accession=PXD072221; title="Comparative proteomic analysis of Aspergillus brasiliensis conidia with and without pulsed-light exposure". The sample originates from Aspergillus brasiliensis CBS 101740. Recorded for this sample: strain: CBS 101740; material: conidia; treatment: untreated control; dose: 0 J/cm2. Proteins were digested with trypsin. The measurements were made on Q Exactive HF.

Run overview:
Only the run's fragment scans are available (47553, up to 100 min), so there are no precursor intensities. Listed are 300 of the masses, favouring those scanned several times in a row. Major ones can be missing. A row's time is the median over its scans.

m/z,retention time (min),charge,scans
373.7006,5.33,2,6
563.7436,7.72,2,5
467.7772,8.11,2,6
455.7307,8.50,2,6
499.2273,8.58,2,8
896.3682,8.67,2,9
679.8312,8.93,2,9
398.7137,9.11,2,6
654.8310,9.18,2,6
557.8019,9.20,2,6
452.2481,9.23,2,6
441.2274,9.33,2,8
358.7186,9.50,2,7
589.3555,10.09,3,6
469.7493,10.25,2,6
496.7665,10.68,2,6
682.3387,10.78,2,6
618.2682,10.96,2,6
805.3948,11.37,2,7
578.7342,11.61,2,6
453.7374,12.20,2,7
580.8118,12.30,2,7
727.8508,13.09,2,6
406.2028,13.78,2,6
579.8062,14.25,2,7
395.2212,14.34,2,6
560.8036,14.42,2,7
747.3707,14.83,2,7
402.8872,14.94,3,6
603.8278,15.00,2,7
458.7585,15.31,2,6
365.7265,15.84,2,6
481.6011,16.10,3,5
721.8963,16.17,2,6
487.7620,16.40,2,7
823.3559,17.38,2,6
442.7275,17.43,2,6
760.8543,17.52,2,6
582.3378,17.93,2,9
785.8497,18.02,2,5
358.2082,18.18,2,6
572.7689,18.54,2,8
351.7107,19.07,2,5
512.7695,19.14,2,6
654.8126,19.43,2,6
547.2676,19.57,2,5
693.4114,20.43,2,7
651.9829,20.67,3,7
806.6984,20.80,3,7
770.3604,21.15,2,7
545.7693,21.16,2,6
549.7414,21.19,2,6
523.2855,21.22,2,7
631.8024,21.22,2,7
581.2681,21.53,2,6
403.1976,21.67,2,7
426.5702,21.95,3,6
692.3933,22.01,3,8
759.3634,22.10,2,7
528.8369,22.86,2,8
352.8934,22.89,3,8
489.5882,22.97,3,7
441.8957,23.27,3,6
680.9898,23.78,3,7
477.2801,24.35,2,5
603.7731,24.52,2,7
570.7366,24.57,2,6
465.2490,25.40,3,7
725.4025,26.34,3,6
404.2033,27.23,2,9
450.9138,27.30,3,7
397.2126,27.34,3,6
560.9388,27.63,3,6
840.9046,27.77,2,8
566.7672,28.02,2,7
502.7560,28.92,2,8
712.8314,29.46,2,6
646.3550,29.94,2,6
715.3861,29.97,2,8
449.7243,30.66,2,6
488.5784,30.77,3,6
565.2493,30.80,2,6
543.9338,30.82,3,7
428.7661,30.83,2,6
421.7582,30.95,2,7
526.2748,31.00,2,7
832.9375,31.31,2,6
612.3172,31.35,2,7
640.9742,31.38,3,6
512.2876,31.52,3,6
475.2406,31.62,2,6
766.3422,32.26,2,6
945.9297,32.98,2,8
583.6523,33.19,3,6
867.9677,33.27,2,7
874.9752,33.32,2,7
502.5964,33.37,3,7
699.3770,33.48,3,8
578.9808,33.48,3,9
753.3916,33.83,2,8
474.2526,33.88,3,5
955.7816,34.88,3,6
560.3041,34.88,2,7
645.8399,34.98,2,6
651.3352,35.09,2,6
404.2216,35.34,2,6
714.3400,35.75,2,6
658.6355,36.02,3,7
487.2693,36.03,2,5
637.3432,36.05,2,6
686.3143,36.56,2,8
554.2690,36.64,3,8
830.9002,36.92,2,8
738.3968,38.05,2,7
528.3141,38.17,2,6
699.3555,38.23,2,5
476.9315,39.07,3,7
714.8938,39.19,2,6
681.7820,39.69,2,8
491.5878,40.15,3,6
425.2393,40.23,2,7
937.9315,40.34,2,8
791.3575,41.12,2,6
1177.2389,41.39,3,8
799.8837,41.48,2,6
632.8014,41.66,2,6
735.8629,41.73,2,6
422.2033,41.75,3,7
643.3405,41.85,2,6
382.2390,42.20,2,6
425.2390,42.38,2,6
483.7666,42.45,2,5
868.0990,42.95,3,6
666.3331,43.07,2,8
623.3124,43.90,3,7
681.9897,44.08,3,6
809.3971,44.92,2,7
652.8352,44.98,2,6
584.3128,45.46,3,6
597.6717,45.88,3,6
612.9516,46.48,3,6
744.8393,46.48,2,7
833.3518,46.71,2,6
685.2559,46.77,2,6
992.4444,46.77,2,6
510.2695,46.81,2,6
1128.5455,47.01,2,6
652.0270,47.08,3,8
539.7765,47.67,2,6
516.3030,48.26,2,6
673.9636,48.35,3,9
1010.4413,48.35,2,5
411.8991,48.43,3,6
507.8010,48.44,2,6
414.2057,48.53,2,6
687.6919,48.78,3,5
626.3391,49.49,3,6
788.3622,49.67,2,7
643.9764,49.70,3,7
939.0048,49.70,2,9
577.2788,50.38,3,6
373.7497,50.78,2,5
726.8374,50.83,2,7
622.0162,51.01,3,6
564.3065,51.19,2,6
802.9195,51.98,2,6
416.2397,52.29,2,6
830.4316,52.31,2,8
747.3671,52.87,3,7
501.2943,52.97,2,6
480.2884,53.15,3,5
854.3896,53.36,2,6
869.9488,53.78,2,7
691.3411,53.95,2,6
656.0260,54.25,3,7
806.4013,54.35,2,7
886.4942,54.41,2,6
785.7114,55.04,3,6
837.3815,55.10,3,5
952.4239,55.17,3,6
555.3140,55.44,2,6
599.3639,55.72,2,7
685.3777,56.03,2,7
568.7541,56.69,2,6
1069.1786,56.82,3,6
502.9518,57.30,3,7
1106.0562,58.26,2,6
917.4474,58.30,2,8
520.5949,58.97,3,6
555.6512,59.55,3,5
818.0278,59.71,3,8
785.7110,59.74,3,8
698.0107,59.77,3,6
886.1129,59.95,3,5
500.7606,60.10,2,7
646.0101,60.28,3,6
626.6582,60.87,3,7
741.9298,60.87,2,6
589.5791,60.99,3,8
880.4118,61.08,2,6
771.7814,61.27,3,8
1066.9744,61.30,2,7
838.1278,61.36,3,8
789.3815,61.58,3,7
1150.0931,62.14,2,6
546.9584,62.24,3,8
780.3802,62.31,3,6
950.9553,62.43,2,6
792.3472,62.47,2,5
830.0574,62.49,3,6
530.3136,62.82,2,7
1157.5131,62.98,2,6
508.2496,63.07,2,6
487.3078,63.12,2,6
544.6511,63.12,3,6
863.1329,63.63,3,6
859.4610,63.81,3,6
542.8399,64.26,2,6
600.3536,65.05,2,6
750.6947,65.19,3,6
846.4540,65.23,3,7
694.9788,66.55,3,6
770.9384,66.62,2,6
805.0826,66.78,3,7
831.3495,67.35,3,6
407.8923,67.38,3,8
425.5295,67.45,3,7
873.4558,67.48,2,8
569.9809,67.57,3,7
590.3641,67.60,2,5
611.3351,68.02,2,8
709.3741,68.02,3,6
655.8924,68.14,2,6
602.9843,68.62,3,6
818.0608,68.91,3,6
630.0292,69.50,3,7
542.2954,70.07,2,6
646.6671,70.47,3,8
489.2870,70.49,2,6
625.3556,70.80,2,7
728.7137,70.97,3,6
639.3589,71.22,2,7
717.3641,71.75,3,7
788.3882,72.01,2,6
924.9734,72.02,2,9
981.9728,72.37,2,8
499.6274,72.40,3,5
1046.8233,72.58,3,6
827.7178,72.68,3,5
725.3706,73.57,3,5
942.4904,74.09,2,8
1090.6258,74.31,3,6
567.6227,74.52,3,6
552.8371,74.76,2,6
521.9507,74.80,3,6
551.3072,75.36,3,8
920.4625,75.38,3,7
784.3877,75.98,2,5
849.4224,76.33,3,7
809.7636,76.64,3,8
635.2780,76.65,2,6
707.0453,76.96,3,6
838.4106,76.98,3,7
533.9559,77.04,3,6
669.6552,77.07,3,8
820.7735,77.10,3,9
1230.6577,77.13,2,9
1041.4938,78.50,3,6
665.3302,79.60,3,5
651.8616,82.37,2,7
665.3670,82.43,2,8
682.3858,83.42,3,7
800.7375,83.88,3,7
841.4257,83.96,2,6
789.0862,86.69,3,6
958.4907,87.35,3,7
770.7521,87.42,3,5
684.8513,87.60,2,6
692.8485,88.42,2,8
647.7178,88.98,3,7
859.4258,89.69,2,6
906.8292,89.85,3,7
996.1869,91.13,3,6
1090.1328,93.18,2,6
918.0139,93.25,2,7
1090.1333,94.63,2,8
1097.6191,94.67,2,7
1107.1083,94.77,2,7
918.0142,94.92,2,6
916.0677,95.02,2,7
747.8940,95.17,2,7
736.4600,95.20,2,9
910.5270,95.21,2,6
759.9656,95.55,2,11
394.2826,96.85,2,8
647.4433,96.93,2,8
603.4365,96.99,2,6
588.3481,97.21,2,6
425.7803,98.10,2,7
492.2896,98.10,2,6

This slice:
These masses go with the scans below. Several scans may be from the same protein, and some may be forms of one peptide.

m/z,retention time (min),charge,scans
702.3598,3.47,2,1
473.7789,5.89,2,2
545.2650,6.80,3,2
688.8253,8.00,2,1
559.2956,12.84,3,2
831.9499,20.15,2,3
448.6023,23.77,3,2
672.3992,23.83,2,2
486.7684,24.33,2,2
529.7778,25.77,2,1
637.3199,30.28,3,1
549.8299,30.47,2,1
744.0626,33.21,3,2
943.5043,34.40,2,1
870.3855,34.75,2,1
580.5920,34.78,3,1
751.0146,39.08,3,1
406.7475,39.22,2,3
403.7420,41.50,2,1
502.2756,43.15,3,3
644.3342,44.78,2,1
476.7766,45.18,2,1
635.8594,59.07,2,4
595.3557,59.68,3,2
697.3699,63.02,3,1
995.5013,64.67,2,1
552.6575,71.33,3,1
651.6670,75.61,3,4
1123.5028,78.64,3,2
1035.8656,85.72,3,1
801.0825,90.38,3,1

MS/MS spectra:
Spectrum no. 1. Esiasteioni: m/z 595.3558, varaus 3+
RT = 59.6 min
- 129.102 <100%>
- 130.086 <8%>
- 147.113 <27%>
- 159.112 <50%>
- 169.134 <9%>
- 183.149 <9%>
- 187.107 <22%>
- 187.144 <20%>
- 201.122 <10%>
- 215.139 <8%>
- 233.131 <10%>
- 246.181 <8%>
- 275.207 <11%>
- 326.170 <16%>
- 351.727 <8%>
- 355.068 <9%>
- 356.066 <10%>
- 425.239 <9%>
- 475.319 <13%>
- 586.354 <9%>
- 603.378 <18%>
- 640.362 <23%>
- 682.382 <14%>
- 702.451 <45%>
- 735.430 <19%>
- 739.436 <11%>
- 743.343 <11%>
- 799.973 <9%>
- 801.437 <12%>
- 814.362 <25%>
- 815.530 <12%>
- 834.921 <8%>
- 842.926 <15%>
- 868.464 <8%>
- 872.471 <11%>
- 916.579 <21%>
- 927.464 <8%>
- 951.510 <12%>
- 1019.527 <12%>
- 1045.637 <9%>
Assignments:
mz,ion
129.102,y1-18
130.086,y1-17
147.113,y1
159.112,a2
187.107,b2
187.144,internal-TI-28
201.122,internal-SL
215.139,internal-TI
275.207,y2
326.170,internal-PLD
351.727,y6^2
425.239,internal-PLDV
475.319,y4
586.354,y5-17
603.378,y5
640.362,b6
702.451,y6
735.430,y13^2
739.436,b7
815.530,y7
868.464,b8
916.579,y8
951.510,b9-18
1045.637,y9
Interpretation: SVKPLDVETIVQSLKK
Conf.: 99%

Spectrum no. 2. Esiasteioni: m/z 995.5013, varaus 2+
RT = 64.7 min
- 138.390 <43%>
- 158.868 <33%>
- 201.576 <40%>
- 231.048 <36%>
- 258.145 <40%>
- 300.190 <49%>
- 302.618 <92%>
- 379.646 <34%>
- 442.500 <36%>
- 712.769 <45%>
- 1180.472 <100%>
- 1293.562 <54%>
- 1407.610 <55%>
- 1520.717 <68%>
Assignments:
mz,ion
258.145,y2-18
300.190,b3
1180.472,y10
1293.562,y11
1407.610,y12
1520.717,y13
Interpretation: LVSLGLNIDEEAETTEEK
Conf.: 90%

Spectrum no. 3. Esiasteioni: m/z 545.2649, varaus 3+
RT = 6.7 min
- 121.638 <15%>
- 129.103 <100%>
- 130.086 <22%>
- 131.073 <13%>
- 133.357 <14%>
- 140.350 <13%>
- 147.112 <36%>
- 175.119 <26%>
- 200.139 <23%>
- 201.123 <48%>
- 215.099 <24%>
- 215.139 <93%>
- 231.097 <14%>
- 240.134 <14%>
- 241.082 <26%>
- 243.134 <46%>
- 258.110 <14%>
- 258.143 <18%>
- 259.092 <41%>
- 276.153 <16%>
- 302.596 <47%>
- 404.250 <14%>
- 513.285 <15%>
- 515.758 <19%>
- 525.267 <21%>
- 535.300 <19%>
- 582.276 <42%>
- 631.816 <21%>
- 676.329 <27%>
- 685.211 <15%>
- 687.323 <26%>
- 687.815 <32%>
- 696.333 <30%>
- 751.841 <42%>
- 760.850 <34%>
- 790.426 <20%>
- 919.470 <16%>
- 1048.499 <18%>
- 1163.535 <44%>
Assignments:
mz,ion
129.103,y1-18
130.086,y1-17
147.112,y1
215.139,a2
231.097,internal-EE-28
241.082,internal-EE-18
243.134,b2
258.143,y2-18
259.092,internal-EE
276.153,y2
404.250,y3
515.758,y8-18^2
582.276,y9^2
631.816,y10^2
687.323,y11-18^2
687.815,y11-17^2
696.333,y11^2
751.841,y12-18^2
760.850,y12^2
790.426,y6
919.470,y7
1048.499,y8
1163.535,y9
Interpretation: IEEVDEEEEKKEK
Conf.: 99%

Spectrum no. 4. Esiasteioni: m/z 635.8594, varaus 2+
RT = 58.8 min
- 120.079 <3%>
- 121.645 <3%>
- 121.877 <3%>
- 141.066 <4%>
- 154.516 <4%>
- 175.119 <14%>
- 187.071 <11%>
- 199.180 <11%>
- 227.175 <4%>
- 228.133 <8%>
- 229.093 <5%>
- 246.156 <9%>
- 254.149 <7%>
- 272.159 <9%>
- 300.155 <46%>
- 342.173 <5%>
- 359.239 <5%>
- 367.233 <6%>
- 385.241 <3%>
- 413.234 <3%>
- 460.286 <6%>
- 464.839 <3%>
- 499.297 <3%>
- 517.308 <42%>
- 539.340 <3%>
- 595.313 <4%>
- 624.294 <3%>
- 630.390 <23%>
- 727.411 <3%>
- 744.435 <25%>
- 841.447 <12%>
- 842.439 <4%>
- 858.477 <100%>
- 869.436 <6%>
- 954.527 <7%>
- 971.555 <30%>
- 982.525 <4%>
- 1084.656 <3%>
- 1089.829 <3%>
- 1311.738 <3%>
Assignments:
mz,ion
175.119,y1
187.071,b2
199.180,internal-LI-28
227.175,internal-LI
228.133,internal-IN
229.093,internal-NN
246.156,y2
272.159,a3
300.155,b3
359.239,y3
385.241,a4
413.234,b4
460.286,y4
499.297,y5-18
517.308,y5
624.294,b6-17
630.390,y6
727.411,y7-17
744.435,y7
841.447,y8-17
858.477,y8
954.527,y9-17
971.555,y9
Interpretation: ADLINNLGTIAR
Conf.: 99%

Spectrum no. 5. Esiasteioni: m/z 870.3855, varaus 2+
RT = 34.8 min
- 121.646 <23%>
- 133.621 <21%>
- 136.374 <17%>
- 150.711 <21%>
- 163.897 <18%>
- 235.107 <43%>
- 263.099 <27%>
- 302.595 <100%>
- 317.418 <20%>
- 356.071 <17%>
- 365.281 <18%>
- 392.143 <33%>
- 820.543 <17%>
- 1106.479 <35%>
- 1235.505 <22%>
Assignments:
mz,ion
235.107,a2
263.099,b2
392.143,b3
1106.479,y9
Interpretation: DFELEESEEEKAER
Conf.: 60%

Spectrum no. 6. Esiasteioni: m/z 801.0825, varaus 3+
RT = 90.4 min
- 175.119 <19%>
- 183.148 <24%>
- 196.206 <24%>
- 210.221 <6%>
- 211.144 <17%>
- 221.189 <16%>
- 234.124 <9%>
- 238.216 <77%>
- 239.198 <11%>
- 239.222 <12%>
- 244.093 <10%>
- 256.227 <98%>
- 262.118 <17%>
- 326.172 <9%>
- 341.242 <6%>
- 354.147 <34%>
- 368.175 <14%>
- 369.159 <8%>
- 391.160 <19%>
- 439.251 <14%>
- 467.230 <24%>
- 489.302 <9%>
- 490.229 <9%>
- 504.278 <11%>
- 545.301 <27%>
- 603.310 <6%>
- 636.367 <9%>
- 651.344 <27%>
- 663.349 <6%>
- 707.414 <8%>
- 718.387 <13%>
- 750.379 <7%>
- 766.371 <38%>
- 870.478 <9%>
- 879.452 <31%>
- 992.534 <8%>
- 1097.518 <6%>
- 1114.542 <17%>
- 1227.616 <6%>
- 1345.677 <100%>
Assignments:
mz,ion
234.124,a2
262.118,b2
391.160,b3
489.302,y4
490.229,b4
603.310,b5
636.367,y5
707.414,y6
750.379,b6
870.478,y7
1097.518,y9-17
1114.542,y9
1227.616,y10
Interpretation: NFEVLFLVDPIDEYAFTQLK
Conf.: 99%

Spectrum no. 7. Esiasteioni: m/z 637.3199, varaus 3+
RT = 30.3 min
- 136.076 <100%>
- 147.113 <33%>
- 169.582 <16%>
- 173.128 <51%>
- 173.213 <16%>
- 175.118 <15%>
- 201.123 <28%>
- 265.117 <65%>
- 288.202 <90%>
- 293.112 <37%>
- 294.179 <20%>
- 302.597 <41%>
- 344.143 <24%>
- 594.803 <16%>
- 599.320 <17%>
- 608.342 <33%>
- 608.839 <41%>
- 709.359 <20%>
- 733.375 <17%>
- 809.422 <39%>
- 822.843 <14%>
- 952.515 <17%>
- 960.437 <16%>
Assignments:
mz,ion
136.076,Imm-Y
173.128,internal-SL-28
175.118,y1
201.123,internal-SL
265.117,a2
288.202,y2
293.112,b2
608.342,y11^2
608.839,y11^2 isotope
709.359,y13^2
809.422,y15^2
Interpretation: YESLSDPSKLDSGKDLR
Conf.: 90%

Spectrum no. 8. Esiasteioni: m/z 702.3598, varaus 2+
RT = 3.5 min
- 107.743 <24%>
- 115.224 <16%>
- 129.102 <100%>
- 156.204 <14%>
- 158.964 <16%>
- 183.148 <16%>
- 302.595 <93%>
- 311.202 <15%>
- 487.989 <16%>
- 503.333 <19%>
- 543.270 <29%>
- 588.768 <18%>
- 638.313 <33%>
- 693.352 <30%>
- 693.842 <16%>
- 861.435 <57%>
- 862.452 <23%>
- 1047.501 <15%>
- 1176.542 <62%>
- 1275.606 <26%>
Assignments:
mz,ion
129.102,y1-18
503.333,y4
543.270,b5
588.768,y11^2
638.313,y12^2
693.352,prec-18^2
693.842,prec-17^2
861.435,y8
1047.501,y10
1176.542,y11
1275.606,y12
Interpretation: KVEADGEGDRTVK
Conf.: 90%

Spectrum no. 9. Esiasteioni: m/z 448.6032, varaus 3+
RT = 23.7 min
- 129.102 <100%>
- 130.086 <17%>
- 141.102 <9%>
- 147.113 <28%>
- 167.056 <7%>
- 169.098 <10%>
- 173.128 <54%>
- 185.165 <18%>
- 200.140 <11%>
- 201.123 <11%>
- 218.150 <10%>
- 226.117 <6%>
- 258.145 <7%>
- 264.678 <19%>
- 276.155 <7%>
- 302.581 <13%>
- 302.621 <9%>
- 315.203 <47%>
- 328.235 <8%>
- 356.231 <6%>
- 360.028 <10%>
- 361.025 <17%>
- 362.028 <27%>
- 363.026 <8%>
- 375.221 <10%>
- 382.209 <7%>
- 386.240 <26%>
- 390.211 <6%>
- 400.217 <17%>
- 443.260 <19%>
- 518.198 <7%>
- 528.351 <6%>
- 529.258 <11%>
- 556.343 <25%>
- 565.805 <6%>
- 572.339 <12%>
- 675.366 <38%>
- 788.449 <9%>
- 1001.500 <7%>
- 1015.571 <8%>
Assignments:
mz,ion
129.102,y1-18
130.086,y1-17
147.113,y1
173.128,a2
201.123,b2
258.145,y2-18
276.155,y2
356.231,internal-LKN
375.221,y3
400.217,internal-GDKV
443.260,b4
528.351,a5
556.343,b5
572.339,y10^2
675.366,y6
788.449,y7
1015.571,y9
Interpretation: SLKNILGDKVEK
Conf.: 99%

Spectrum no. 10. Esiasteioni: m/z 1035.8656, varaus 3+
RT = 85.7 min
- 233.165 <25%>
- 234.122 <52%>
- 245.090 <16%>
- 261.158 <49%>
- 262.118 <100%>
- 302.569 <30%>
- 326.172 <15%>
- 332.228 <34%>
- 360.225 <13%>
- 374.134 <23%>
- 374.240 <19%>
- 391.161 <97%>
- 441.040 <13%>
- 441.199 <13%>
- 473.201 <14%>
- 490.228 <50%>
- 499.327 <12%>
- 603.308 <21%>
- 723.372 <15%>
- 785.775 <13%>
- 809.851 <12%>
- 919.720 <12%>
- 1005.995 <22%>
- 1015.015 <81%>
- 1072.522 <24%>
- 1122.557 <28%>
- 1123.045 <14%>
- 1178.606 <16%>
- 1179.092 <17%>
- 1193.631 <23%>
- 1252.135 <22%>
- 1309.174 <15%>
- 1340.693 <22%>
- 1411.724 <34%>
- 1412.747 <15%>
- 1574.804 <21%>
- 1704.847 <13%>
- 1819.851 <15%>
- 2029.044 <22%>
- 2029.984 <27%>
Compared with scan 6, the neutral mass is about 704.35 Da heavier. Shared peaks include scan 6's b2, b3, b4 and b5. Shifted by that mass: scan 6's y4 to 1193.631 (y10 here), y7 to 1574.804 (y13 here).
Assignments:
mz,ion
233.165,internal-LF-28
234.122,a2
245.090,b2-17
261.158,internal-LF
262.118,b2
326.172,internal-DPI
332.228,y3
360.225,internal-VLF
374.134,b3-17
374.240,internal-LFL
391.161,b3
441.199,internal-DPID
473.201,b4-17
490.228,b4
603.308,b5
723.372,y6
1005.995,y17-18^2
1015.015,y17^2
1072.522,y18^2
1178.606,y20^2
1193.631,y10
1252.135,y21^2
1574.804,y13
2029.044,y17
Interpretation: NFEVLFLVDPIDEYAFTQLKEFDGKK
Conf.: 90%

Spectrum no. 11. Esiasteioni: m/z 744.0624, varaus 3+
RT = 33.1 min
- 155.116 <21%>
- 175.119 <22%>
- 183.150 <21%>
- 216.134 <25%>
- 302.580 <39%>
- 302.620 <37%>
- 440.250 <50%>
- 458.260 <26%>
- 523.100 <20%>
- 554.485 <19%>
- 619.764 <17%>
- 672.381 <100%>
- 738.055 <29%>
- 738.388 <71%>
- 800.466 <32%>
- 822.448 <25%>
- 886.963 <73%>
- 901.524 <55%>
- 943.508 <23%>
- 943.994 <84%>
Assignments:
mz,ion
175.119,y1
216.134,internal-SK
440.250,b4-18
458.260,b4
672.381,y5
738.055,prec-18^3
738.388,prec-17^3
822.448,y13^2
886.963,y14^2
901.524,y7
943.508,y15^2
Interpretation: ESKIEEEELNKTKPIWTR
Conf.: 90%

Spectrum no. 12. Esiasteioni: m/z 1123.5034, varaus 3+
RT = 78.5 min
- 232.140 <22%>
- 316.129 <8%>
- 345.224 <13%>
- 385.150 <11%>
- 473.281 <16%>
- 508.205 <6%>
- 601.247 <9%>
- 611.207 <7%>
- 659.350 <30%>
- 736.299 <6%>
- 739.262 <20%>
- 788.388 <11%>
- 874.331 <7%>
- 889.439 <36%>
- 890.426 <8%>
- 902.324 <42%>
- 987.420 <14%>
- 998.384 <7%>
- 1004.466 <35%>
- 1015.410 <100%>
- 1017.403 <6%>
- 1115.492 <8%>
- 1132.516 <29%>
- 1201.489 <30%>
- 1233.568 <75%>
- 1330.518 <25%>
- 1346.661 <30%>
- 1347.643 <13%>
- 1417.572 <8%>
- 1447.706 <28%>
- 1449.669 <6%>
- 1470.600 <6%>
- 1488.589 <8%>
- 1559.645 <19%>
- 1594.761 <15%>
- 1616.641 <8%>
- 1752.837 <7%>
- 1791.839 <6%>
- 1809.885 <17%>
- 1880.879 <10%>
Assignments:
mz,ion
232.140,y2
316.129,internal-WE
345.224,y3
473.281,y4
508.205,b8^2
601.247,b9^2
611.207,b5
659.350,y6
736.299,b12-17^2
739.262,b6
788.388,y7
874.331,a7
889.439,y8
902.324,b7
987.420,y9-17
998.384,b8-17
1004.466,y9
1015.410,b8
1115.492,y10-17
1132.516,y10
1201.489,b9
1233.568,y11
1330.518,b10
1346.661,y12
1417.572,b11
1447.706,y13
1470.600,b12-18
1488.589,b12
1559.645,b13
1594.761,y14
1616.641,b14
1752.837,y16
1791.839,y17-18
1809.885,y17
1880.879,y18
Interpretation: HNDDEQYIWESAAGGTFTLTQDTEGEQLGR
Conf.: 99%

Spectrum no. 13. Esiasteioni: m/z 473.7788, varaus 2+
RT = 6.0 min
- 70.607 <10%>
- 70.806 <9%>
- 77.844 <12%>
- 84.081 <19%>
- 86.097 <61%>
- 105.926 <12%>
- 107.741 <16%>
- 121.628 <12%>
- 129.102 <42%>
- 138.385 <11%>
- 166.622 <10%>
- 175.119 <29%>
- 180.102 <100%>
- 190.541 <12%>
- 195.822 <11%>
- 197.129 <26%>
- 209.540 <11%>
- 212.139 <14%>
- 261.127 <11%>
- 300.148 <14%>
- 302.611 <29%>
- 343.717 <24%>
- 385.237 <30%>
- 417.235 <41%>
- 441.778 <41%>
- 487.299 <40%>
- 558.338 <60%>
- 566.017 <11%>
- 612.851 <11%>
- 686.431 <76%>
Assignments:
mz,ion
84.081,Imm-K-17
86.097,Imm-L/I
175.119,y1
197.129,b2-64
261.127,b2
343.717,y6^2
385.237,y7-64^2
417.235,y7^2
441.778,prec-64^2
487.299,y4
558.338,y5
686.431,y6
Interpretation: IM(ox)KAQALR
Conf.: 99%

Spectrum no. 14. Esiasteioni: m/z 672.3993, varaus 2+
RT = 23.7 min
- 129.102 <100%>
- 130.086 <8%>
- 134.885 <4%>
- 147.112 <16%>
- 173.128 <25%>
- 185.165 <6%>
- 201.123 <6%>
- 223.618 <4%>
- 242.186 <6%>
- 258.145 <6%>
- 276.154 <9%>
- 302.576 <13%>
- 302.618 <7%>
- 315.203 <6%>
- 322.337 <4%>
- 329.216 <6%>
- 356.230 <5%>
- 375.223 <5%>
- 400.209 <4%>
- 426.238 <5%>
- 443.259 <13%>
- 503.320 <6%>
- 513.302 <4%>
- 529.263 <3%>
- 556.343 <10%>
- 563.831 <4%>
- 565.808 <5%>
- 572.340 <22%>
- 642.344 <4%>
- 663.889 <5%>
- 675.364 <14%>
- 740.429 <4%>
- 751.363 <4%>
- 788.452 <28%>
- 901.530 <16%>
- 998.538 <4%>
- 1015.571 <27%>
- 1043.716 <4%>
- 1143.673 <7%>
Same neutral mass as scan 9, at another charge and at about the same time. Shared peaks include scan 9's b5, y1, y2, y3, y6, y7, y9 and y10^2.
Assignments:
mz,ion
129.102,y1-18
130.086,y1-17
147.112,y1
173.128,a2
201.123,b2
242.186,internal-LK
258.145,y2-18
276.154,y2
329.216,b3
356.230,internal-LKN
375.223,y3
426.238,b4-17
443.259,b4
503.320,y4
556.343,b5
563.831,y10-17^2
572.340,y10^2
663.889,prec-17^2
675.364,y6
788.452,y7
901.530,y8
998.538,y9-17
1015.571,y9
1143.673,y10
Interpretation: SLKNILGDKVEK
Conf.: 99%

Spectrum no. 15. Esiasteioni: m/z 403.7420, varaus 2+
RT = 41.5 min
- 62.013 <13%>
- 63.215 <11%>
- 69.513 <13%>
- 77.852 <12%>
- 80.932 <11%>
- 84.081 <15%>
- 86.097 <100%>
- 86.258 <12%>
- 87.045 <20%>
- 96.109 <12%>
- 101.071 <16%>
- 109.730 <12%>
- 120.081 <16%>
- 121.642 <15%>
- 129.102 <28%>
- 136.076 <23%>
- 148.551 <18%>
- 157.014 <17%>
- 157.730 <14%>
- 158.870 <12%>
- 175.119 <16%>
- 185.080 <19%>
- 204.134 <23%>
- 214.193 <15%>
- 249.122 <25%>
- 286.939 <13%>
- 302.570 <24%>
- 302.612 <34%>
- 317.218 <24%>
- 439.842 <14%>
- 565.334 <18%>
Assignments:
mz,ion
84.081,Imm-K-17
86.097,Imm-L/I
101.071,a2
120.081,Imm-F
129.102,y1-18
204.134,y2
317.218,y3
565.334,y5
Interpretation: AGLTFIGK
Conf.: 65%

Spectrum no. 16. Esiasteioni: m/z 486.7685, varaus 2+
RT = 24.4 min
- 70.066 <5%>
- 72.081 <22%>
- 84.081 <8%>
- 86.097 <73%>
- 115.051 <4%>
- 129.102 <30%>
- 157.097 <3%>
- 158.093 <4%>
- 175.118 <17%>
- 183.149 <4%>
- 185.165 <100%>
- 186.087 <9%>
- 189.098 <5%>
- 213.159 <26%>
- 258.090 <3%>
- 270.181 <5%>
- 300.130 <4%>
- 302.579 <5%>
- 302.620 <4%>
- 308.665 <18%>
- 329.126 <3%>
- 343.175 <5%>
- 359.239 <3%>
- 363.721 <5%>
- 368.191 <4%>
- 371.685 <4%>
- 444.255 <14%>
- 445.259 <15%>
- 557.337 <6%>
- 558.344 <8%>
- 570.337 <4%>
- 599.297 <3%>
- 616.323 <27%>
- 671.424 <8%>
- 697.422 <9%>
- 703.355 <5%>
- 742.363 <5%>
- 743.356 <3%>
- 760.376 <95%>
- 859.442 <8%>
Assignments:
mz,ion
70.066,Imm-P
72.081,Imm-V
86.097,Imm-L/I
129.102,internal-VG-28
157.097,internal-VG
158.093,y1-17
175.118,y1
185.165,a2
213.159,b2
258.090,internal-PC(cam)
270.181,b3
308.665,y5^2
329.126,internal-PC(cam)A
343.175,y6-18^2
359.239,y3
371.685,y7-18^2
599.297,y5-17
616.323,y5
703.355,y6
742.363,y7-18
743.356,y7-17
760.376,y7
859.442,y8
Interpretation: LVGSPC(cam)AIR
Conf.: 99%

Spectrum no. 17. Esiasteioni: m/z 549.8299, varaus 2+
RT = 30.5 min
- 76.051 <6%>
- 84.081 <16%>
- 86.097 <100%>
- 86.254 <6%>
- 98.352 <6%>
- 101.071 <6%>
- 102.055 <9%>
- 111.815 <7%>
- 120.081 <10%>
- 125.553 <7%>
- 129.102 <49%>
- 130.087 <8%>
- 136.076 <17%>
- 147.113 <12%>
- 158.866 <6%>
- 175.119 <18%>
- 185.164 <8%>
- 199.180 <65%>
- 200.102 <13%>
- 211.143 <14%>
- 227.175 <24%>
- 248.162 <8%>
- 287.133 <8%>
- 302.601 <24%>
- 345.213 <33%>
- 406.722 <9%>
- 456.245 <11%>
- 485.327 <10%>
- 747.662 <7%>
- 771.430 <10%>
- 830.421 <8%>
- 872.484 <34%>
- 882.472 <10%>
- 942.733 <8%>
Assignments:
mz,ion
84.081,Imm-K-17
86.097,Imm-L/I
101.071,Imm-Q
129.102,y1-18
130.087,y1-17
147.113,y1
199.180,a2
227.175,b2
248.162,y2
287.133,internal-TGQ
345.213,y3
456.245,y4-17
771.430,y7
872.484,y8
Interpretation: LLTGQLQPTK
Conf.: 99%

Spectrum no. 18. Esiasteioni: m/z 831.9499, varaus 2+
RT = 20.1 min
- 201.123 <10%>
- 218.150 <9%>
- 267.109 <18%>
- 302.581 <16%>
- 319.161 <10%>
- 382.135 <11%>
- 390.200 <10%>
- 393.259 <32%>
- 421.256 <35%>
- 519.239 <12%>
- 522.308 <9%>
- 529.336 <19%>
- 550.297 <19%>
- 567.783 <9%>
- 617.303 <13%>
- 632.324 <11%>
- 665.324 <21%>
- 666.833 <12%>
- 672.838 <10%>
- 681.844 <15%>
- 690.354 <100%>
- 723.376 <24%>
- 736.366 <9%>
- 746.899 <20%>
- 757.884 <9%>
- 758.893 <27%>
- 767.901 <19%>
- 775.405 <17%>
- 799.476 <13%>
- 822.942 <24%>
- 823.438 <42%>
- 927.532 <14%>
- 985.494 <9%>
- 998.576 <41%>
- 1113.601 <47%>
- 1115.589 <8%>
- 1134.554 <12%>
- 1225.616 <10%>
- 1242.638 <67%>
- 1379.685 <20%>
Assignments:
mz,ion
201.123,y2-17
218.150,y2
267.109,internal-HE
382.135,internal-HED
393.259,a4
421.256,b4
529.336,y5
550.297,b5
567.783,b10^2
665.324,b6
666.833,b12^2
681.844,y12-17^2
690.354,y12^2
723.376,b13^2
736.366,b7
746.899,y13^2
758.893,b14^2
775.405,y14^2
799.476,y7
822.942,prec-18^2
823.438,prec-17^2
927.532,y8
998.576,y9
1113.601,y10
1134.554,b10
1225.616,y11-17
1242.638,y11
1379.685,y12
Interpretation: LGIHEDAQNRPTLAK
Conf.: 99%

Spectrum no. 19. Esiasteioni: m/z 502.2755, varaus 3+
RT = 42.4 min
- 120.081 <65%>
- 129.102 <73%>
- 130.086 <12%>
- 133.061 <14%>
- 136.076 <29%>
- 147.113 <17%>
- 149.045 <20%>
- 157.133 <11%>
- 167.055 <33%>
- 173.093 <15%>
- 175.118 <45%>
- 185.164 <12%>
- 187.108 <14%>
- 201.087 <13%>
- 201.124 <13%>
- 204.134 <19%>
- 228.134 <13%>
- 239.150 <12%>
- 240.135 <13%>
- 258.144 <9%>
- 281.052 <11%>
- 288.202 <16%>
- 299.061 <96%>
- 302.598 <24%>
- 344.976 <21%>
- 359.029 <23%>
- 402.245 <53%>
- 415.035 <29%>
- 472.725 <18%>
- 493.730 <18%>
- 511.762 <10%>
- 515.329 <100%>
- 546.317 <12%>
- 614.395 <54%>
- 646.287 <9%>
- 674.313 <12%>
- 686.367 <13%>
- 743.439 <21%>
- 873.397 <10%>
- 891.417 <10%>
Assignments:
mz,ion
136.076,Imm-Y
173.093,internal-AE-28
175.118,y1
201.087,internal-AE
228.134,internal-IN
239.150,b2-18
240.135,b2-17
288.202,y2
402.245,y3
515.329,y4
614.395,y5
674.313,b6-17
743.439,y6
891.417,b8
Interpretation: QKYGVDAEVINLR
Conf.: 99%

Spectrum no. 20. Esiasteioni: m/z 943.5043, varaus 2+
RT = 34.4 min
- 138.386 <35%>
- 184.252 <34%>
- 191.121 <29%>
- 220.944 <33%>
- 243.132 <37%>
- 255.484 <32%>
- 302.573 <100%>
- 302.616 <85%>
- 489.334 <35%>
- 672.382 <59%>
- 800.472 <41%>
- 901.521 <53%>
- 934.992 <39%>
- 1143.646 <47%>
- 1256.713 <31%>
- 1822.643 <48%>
Assignments:
mz,ion
243.132,b2
672.382,y5
800.472,y6
901.521,y7
934.992,prec-17^2
1143.646,y9
Interpretation: IEEEELNKTKPIWTR
Conf.: 90%

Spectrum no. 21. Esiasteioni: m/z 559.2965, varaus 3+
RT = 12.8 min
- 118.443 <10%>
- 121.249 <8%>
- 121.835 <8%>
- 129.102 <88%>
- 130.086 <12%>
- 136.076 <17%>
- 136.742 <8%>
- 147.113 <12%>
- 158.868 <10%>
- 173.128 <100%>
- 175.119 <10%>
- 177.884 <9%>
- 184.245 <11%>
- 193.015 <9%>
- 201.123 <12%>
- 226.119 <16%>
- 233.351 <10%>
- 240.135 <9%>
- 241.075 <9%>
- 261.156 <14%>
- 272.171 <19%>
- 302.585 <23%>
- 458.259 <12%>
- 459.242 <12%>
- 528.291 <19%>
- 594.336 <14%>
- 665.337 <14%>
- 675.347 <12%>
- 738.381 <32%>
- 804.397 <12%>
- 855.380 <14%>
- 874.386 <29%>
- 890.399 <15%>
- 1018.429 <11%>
Assignments:
mz,ion
129.102,y1-18
130.086,y1-17
147.113,y1
173.128,a2
201.123,b2
261.156,y2
458.259,b4
665.337,y11-18^2
738.381,y12^2
890.399,y7
Interpretation: TVKESKIEEEELNK
Conf.: 90%

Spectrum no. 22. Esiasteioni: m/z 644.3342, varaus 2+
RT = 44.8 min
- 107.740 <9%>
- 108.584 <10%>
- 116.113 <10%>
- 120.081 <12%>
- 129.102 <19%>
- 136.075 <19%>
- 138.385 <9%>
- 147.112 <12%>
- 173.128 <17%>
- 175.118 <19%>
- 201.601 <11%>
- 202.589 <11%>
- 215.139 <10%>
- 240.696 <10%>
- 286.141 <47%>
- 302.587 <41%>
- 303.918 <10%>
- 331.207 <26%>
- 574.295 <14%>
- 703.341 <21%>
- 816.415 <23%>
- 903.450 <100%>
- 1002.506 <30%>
Assignments:
mz,ion
175.118,y1
286.141,b3
331.207,y3
574.295,y5
703.341,y6
816.415,y7
903.450,y8
1002.506,y9
Interpretation: GDIVSLEQDGVR
Conf.: 90%

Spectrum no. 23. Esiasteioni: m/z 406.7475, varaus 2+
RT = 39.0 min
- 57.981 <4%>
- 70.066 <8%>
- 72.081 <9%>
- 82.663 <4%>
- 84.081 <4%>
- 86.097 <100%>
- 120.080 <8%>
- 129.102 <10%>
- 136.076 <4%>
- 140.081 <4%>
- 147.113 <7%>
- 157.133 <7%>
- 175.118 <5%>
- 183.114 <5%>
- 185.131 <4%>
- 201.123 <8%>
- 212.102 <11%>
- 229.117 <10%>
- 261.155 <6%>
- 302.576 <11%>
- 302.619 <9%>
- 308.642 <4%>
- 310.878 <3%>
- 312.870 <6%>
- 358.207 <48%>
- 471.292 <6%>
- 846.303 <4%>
Assignments:
mz,ion
70.066,Imm-P
84.081,Imm-K-17
86.097,Imm-L/I
129.102,y1-18
147.113,y1
201.123,a2
212.102,internal-PN
229.117,b2
261.155,y2
358.207,y3
471.292,y4
Interpretation: IDLIPNK
Conf.: 98%

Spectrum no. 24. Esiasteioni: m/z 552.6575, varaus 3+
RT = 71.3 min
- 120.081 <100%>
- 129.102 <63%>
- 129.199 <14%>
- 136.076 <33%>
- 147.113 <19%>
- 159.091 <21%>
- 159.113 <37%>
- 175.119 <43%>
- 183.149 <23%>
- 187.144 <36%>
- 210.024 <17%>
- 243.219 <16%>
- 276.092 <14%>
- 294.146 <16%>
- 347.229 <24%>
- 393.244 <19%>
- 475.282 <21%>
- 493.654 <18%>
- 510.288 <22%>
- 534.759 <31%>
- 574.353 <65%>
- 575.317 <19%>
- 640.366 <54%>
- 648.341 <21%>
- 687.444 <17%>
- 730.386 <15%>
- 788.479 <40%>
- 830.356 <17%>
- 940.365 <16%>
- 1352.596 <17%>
Against scan 1, this peptide measures about 128.09 Da lighter. The peaks in common include scan 1's b6 and y1. Moved by the same mass: scan 1's y4 to 347.229 (y3 here), y5 to 475.282 (y4 here), y6 to 574.353 (y5 here), y7 to 687.444 (y6 here), y8 to 788.479 (y7 here).
Assignments:
mz,ion
129.102,y1-18
147.113,y1
159.113,a2
347.229,y3
475.282,y4
574.353,y5
640.366,b6
687.444,y6
788.479,y7
Interpretation: SVKPLDVETIVQSLK
Conf.: 99%

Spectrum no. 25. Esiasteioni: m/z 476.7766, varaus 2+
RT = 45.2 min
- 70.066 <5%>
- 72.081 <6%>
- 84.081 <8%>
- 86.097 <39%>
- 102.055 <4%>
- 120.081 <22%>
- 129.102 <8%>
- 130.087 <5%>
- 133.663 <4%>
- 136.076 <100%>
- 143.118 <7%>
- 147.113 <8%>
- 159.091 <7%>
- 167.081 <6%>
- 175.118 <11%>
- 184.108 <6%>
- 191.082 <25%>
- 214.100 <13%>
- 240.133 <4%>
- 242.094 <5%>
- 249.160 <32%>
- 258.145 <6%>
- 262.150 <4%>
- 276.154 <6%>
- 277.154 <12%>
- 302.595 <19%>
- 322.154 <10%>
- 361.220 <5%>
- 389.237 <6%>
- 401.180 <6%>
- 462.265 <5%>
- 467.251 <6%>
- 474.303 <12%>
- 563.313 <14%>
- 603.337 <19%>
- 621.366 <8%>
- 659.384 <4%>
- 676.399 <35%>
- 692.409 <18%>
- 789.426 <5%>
Assignments:
mz,ion
86.097,Imm-L/I
136.076,Imm-Y
175.118,y1
249.160,a2
262.150,y2
277.154,b2
462.265,y4
563.313,y5
676.399,y6
Interpretation: YLLTSLSR
Conf.: 99%

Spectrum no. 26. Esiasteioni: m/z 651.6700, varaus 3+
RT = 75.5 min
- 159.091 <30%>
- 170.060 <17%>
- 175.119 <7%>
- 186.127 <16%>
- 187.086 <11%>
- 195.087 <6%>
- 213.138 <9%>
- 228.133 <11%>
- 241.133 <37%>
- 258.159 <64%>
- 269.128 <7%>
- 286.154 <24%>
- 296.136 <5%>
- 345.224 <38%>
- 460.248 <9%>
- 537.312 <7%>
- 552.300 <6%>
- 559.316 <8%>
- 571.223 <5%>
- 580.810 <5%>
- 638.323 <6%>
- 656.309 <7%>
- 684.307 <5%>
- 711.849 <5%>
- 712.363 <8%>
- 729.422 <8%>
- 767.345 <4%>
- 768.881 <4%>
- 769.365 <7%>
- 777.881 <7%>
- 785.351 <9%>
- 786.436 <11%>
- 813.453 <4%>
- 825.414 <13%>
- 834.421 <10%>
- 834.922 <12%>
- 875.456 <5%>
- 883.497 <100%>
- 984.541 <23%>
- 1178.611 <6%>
Assignments: none made
Interpretation: not identified

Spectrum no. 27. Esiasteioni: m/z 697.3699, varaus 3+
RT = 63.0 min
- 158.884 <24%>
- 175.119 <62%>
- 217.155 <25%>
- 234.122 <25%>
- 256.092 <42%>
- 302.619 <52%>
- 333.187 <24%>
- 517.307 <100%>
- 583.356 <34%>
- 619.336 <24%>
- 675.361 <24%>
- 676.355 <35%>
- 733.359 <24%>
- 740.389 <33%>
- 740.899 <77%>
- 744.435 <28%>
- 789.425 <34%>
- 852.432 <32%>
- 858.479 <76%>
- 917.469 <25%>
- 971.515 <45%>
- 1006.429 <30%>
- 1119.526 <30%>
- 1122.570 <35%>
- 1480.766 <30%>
Against scan 4, this peptide measures about 819.38 Da heavier. The peaks in common include that scan's y1, y5, y7 and y8. Moved by the same mass: scan 4's b3 to 1119.526 (b11 here).
Assignments:
mz,ion
175.119,y1
256.092,b3-18
517.307,y5
744.435,y7
858.479,y8
1119.526,b11
Interpretation: DTGIGM(ox)TKADLINNLGTIAR
Conf.: 90%

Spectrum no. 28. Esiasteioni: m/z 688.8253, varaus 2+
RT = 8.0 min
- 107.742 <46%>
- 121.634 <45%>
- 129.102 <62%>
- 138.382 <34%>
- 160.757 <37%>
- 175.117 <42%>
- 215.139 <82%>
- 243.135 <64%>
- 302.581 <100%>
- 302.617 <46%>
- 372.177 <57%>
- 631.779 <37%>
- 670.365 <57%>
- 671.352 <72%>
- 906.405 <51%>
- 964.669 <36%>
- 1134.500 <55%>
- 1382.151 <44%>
Assignments:
mz,ion
129.102,y1-18
215.139,a2
243.135,b2
372.177,b3
906.405,y7
1134.500,y9
Interpretation: IEEVDEEEEKK
Conf.: 90%

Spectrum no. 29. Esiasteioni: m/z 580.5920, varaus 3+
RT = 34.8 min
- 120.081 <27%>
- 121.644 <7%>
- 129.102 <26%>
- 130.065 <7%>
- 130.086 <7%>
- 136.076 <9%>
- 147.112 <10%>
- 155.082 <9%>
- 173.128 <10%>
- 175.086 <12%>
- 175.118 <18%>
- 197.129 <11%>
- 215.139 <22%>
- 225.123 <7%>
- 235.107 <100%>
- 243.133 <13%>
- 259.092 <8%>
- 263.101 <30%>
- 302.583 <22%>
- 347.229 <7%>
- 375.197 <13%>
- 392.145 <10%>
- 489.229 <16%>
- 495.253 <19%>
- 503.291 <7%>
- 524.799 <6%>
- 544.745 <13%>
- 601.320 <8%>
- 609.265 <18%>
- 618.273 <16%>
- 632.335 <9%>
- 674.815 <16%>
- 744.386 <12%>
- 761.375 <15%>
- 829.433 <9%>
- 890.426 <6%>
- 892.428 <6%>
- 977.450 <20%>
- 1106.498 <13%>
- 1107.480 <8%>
Assignments:
mz,ion
120.081,Imm-F
175.118,y1
215.139,internal-EL-28
225.123,internal-EL-18
235.107,a2
243.133,internal-EL
259.092,internal-EE
263.101,b2
375.197,y3
392.145,b3
489.229,y8^2
503.291,y4
544.745,y9-18^2
609.265,y10-18^2
618.273,y10^2
632.335,y5
674.815,y11^2
761.375,y6
890.426,y7
977.450,y8
1106.498,y9
Interpretation: DFELEESEEEKAER
Conf.: 99%

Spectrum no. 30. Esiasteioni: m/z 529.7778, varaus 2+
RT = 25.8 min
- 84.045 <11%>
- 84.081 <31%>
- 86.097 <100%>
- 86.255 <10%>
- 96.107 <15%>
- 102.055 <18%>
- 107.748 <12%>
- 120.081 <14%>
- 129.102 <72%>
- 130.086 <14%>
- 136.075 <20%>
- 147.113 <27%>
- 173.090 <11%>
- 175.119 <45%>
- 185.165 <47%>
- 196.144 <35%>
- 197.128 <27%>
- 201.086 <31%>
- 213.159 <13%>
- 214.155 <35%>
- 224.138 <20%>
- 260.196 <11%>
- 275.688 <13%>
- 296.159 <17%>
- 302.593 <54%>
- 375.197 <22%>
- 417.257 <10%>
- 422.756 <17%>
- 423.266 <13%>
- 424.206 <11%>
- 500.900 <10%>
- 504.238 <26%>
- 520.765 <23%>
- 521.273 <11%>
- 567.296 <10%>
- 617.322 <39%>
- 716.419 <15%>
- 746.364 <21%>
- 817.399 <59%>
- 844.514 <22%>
Assignments:
mz,ion
84.045,Imm-E-18
86.097,Imm-L/I
102.055,Imm-E
173.090,internal-AE-28
175.119,y1
201.086,internal-AE
214.155,a2
224.138,b2-18
296.159,b3-17
375.197,y3
504.238,y4
520.765,prec-18^2
617.322,y5
746.364,y6
817.399,y7
Interpretation: QLAEIEAER
Conf.: 99%

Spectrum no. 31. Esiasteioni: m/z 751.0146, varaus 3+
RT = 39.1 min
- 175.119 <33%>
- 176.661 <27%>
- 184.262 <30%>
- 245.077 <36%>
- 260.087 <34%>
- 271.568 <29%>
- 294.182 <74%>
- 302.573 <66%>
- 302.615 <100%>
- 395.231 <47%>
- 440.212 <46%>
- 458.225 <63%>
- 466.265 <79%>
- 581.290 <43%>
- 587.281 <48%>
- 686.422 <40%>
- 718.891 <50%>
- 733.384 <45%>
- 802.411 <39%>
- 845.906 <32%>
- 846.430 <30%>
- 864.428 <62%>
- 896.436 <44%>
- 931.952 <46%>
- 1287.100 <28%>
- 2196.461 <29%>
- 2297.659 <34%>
Assignments:
mz,ion
260.087,b3
845.906,y14^2
896.436,y15^2
931.952,y16^2
Interpretation: SGDEATSLADYVTRM(ox)PEHQK
Conf.: 90%

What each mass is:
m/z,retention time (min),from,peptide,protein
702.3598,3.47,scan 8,KVEADGEGDRTVK,Histidine kinase/HSP90-like ATPase domain-containing protein (A0A1L9UCE4)
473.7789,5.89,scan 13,IM(ox)KAQALR,Histidine kinase/HSP90-like ATPase domain-containing protein (A0A1L9UCE4)
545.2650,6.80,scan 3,IEEVDEEEEKKEK,Histidine kinase/HSP90-like ATPase domain-containing protein (A0A1L9UCE4)
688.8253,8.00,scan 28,IEEVDEEEEKK,Histidine kinase/HSP90-like ATPase domain-containing protein (A0A1L9UCE4)
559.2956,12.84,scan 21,TVKESKIEEEELNK,Histidine kinase/HSP90-like ATPase domain-containing protein (A0A1L9UCE4)
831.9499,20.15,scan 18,LGIHEDAQNRPTLAK,Histidine kinase/HSP90-like ATPase domain-containing protein (A0A1L9UCE4)
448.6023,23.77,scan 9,SLKNILGDKVEK,Histidine kinase/HSP90-like ATPase domain-containing protein (A0A1L9UCE4)
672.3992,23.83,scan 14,SLKNILGDKVEK,Histidine kinase/HSP90-like ATPase domain-containing protein (A0A1L9UCE4)
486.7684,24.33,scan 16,LVGSPC(cam)AIR,Histidine kinase/HSP90-like ATPase domain-containing protein (A0A1L9UCE4)
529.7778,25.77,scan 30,QLAEIEAER,ABC transporter domain-containing protein (A0A1L9UBG9)
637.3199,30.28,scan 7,YESLSDPSKLDSGKDLR,Histidine kinase/HSP90-like ATPase domain-containing protein (A0A1L9UCE4)
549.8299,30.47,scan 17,LLTGQLQPTK,ABC transporter domain-containing protein (A0A1L9UBG9)
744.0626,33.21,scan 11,ESKIEEEELNKTKPIWTR,Histidine kinase/HSP90-like ATPase domain-containing protein (A0A1L9UCE4)
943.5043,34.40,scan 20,IEEEELNKTKPIWTR,Histidine kinase/HSP90-like ATPase domain-containing protein (A0A1L9UCE4)
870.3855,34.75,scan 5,DFELEESEEEKAER (uncertain),"Histidine kinase/HSP90-like ATPase domain-containing protein (A0A1L9UCE4), if the peptide is right"
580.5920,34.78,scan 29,DFELEESEEEKAER,Histidine kinase/HSP90-like ATPase domain-containing protein (A0A1L9UCE4)
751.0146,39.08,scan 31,SGDEATSLADYVTRM(ox)PEHQK,Histidine kinase/HSP90-like ATPase domain-containing protein (A0A1L9UCE4)
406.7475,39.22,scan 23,IDLIPNK,Histidine kinase/HSP90-like ATPase domain-containing protein (A0A1L9UCE4)
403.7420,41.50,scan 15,AGLTFIGK (uncertain),"CTP synthase (A0A1L9U9Q9), if the peptide is right"
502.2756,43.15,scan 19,QKYGVDAEVINLR,Pyruvate dehydrogenase E1 component subunit beta (A0A1L9UUK3)
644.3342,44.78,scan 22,GDIVSLEQDGVR,FAD/NAD(P)-binding domain-containing protein (A0A1L9UNU0)
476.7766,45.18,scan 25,YLLTSLSR,CTP synthase (A0A1L9U9Q9)
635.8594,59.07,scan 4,ADLINNLGTIAR,Histidine kinase/HSP90-like ATPase domain-containing protein (A0A1L9UCE4)
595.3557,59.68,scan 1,SVKPLDVETIVQSLKK,Pyruvate dehydrogenase E1 component subunit beta (A0A1L9UUK3)
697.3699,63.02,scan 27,DTGIGM(ox)TKADLINNLGTIAR,Histidine kinase/HSP90-like ATPase domain-containing protein (A0A1L9UCE4)
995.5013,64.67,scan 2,LVSLGLNIDEEAETTEEK,Histidine kinase/HSP90-like ATPase domain-containing protein (A0A1L9UCE4)
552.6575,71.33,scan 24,SVKPLDVETIVQSLK,Pyruvate dehydrogenase E1 component subunit beta (A0A1L9UUK3)
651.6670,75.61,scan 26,unlabelled,-
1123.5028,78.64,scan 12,HNDDEQYIWESAAGGTFTLTQDTEGEQLGR,Histidine kinase/HSP90-like ATPase domain-containing protein (A0A1L9UCE4)
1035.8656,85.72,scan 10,NFEVLFLVDPIDEYAFTQLKEFDGKK,Histidine kinase/HSP90-like ATPase domain-containing protein (A0A1L9UCE4)
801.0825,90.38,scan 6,NFEVLFLVDPIDEYAFTQLK,Histidine kinase/HSP90-like ATPase domain-containing protein (A0A1L9UCE4)

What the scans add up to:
- Scans 1, 19 and 24: 3 peptides of Pyruvate dehydrogenase E1 component subunit beta (ASPBRDRAFT_119327, A0A1L9UUK3). These scans cover residues 276-304 of its 377 residues.
- Scans 2, 3, 4, 6, 7, 8, 9, 10, 11, 12, 13, 14, 16, 18, 20, 21, 23, 27, 28, 29 and 31: 20 peptides of Histidine kinase/HSP90-like ATPase domain-containing protein (ASPBRDRAFT_131464, A0A1L9UCE4). These scans cover residues 47-70, 79-98, 140-169, 237-249, 253-273, 421-435, 444-463, 489-514, 521-534, 547-558, 565-573, 586-593, 622-634 and 665-682 of its 702 residues. Scan 5 may belong here too.
- Scans 17 and 30: 2 peptides of ABC transporter domain-containing protein (ASPBRDRAFT_46311, A0A1L9UBG9). These scans cover residues 295-303 and 576-585 of its 751 residues.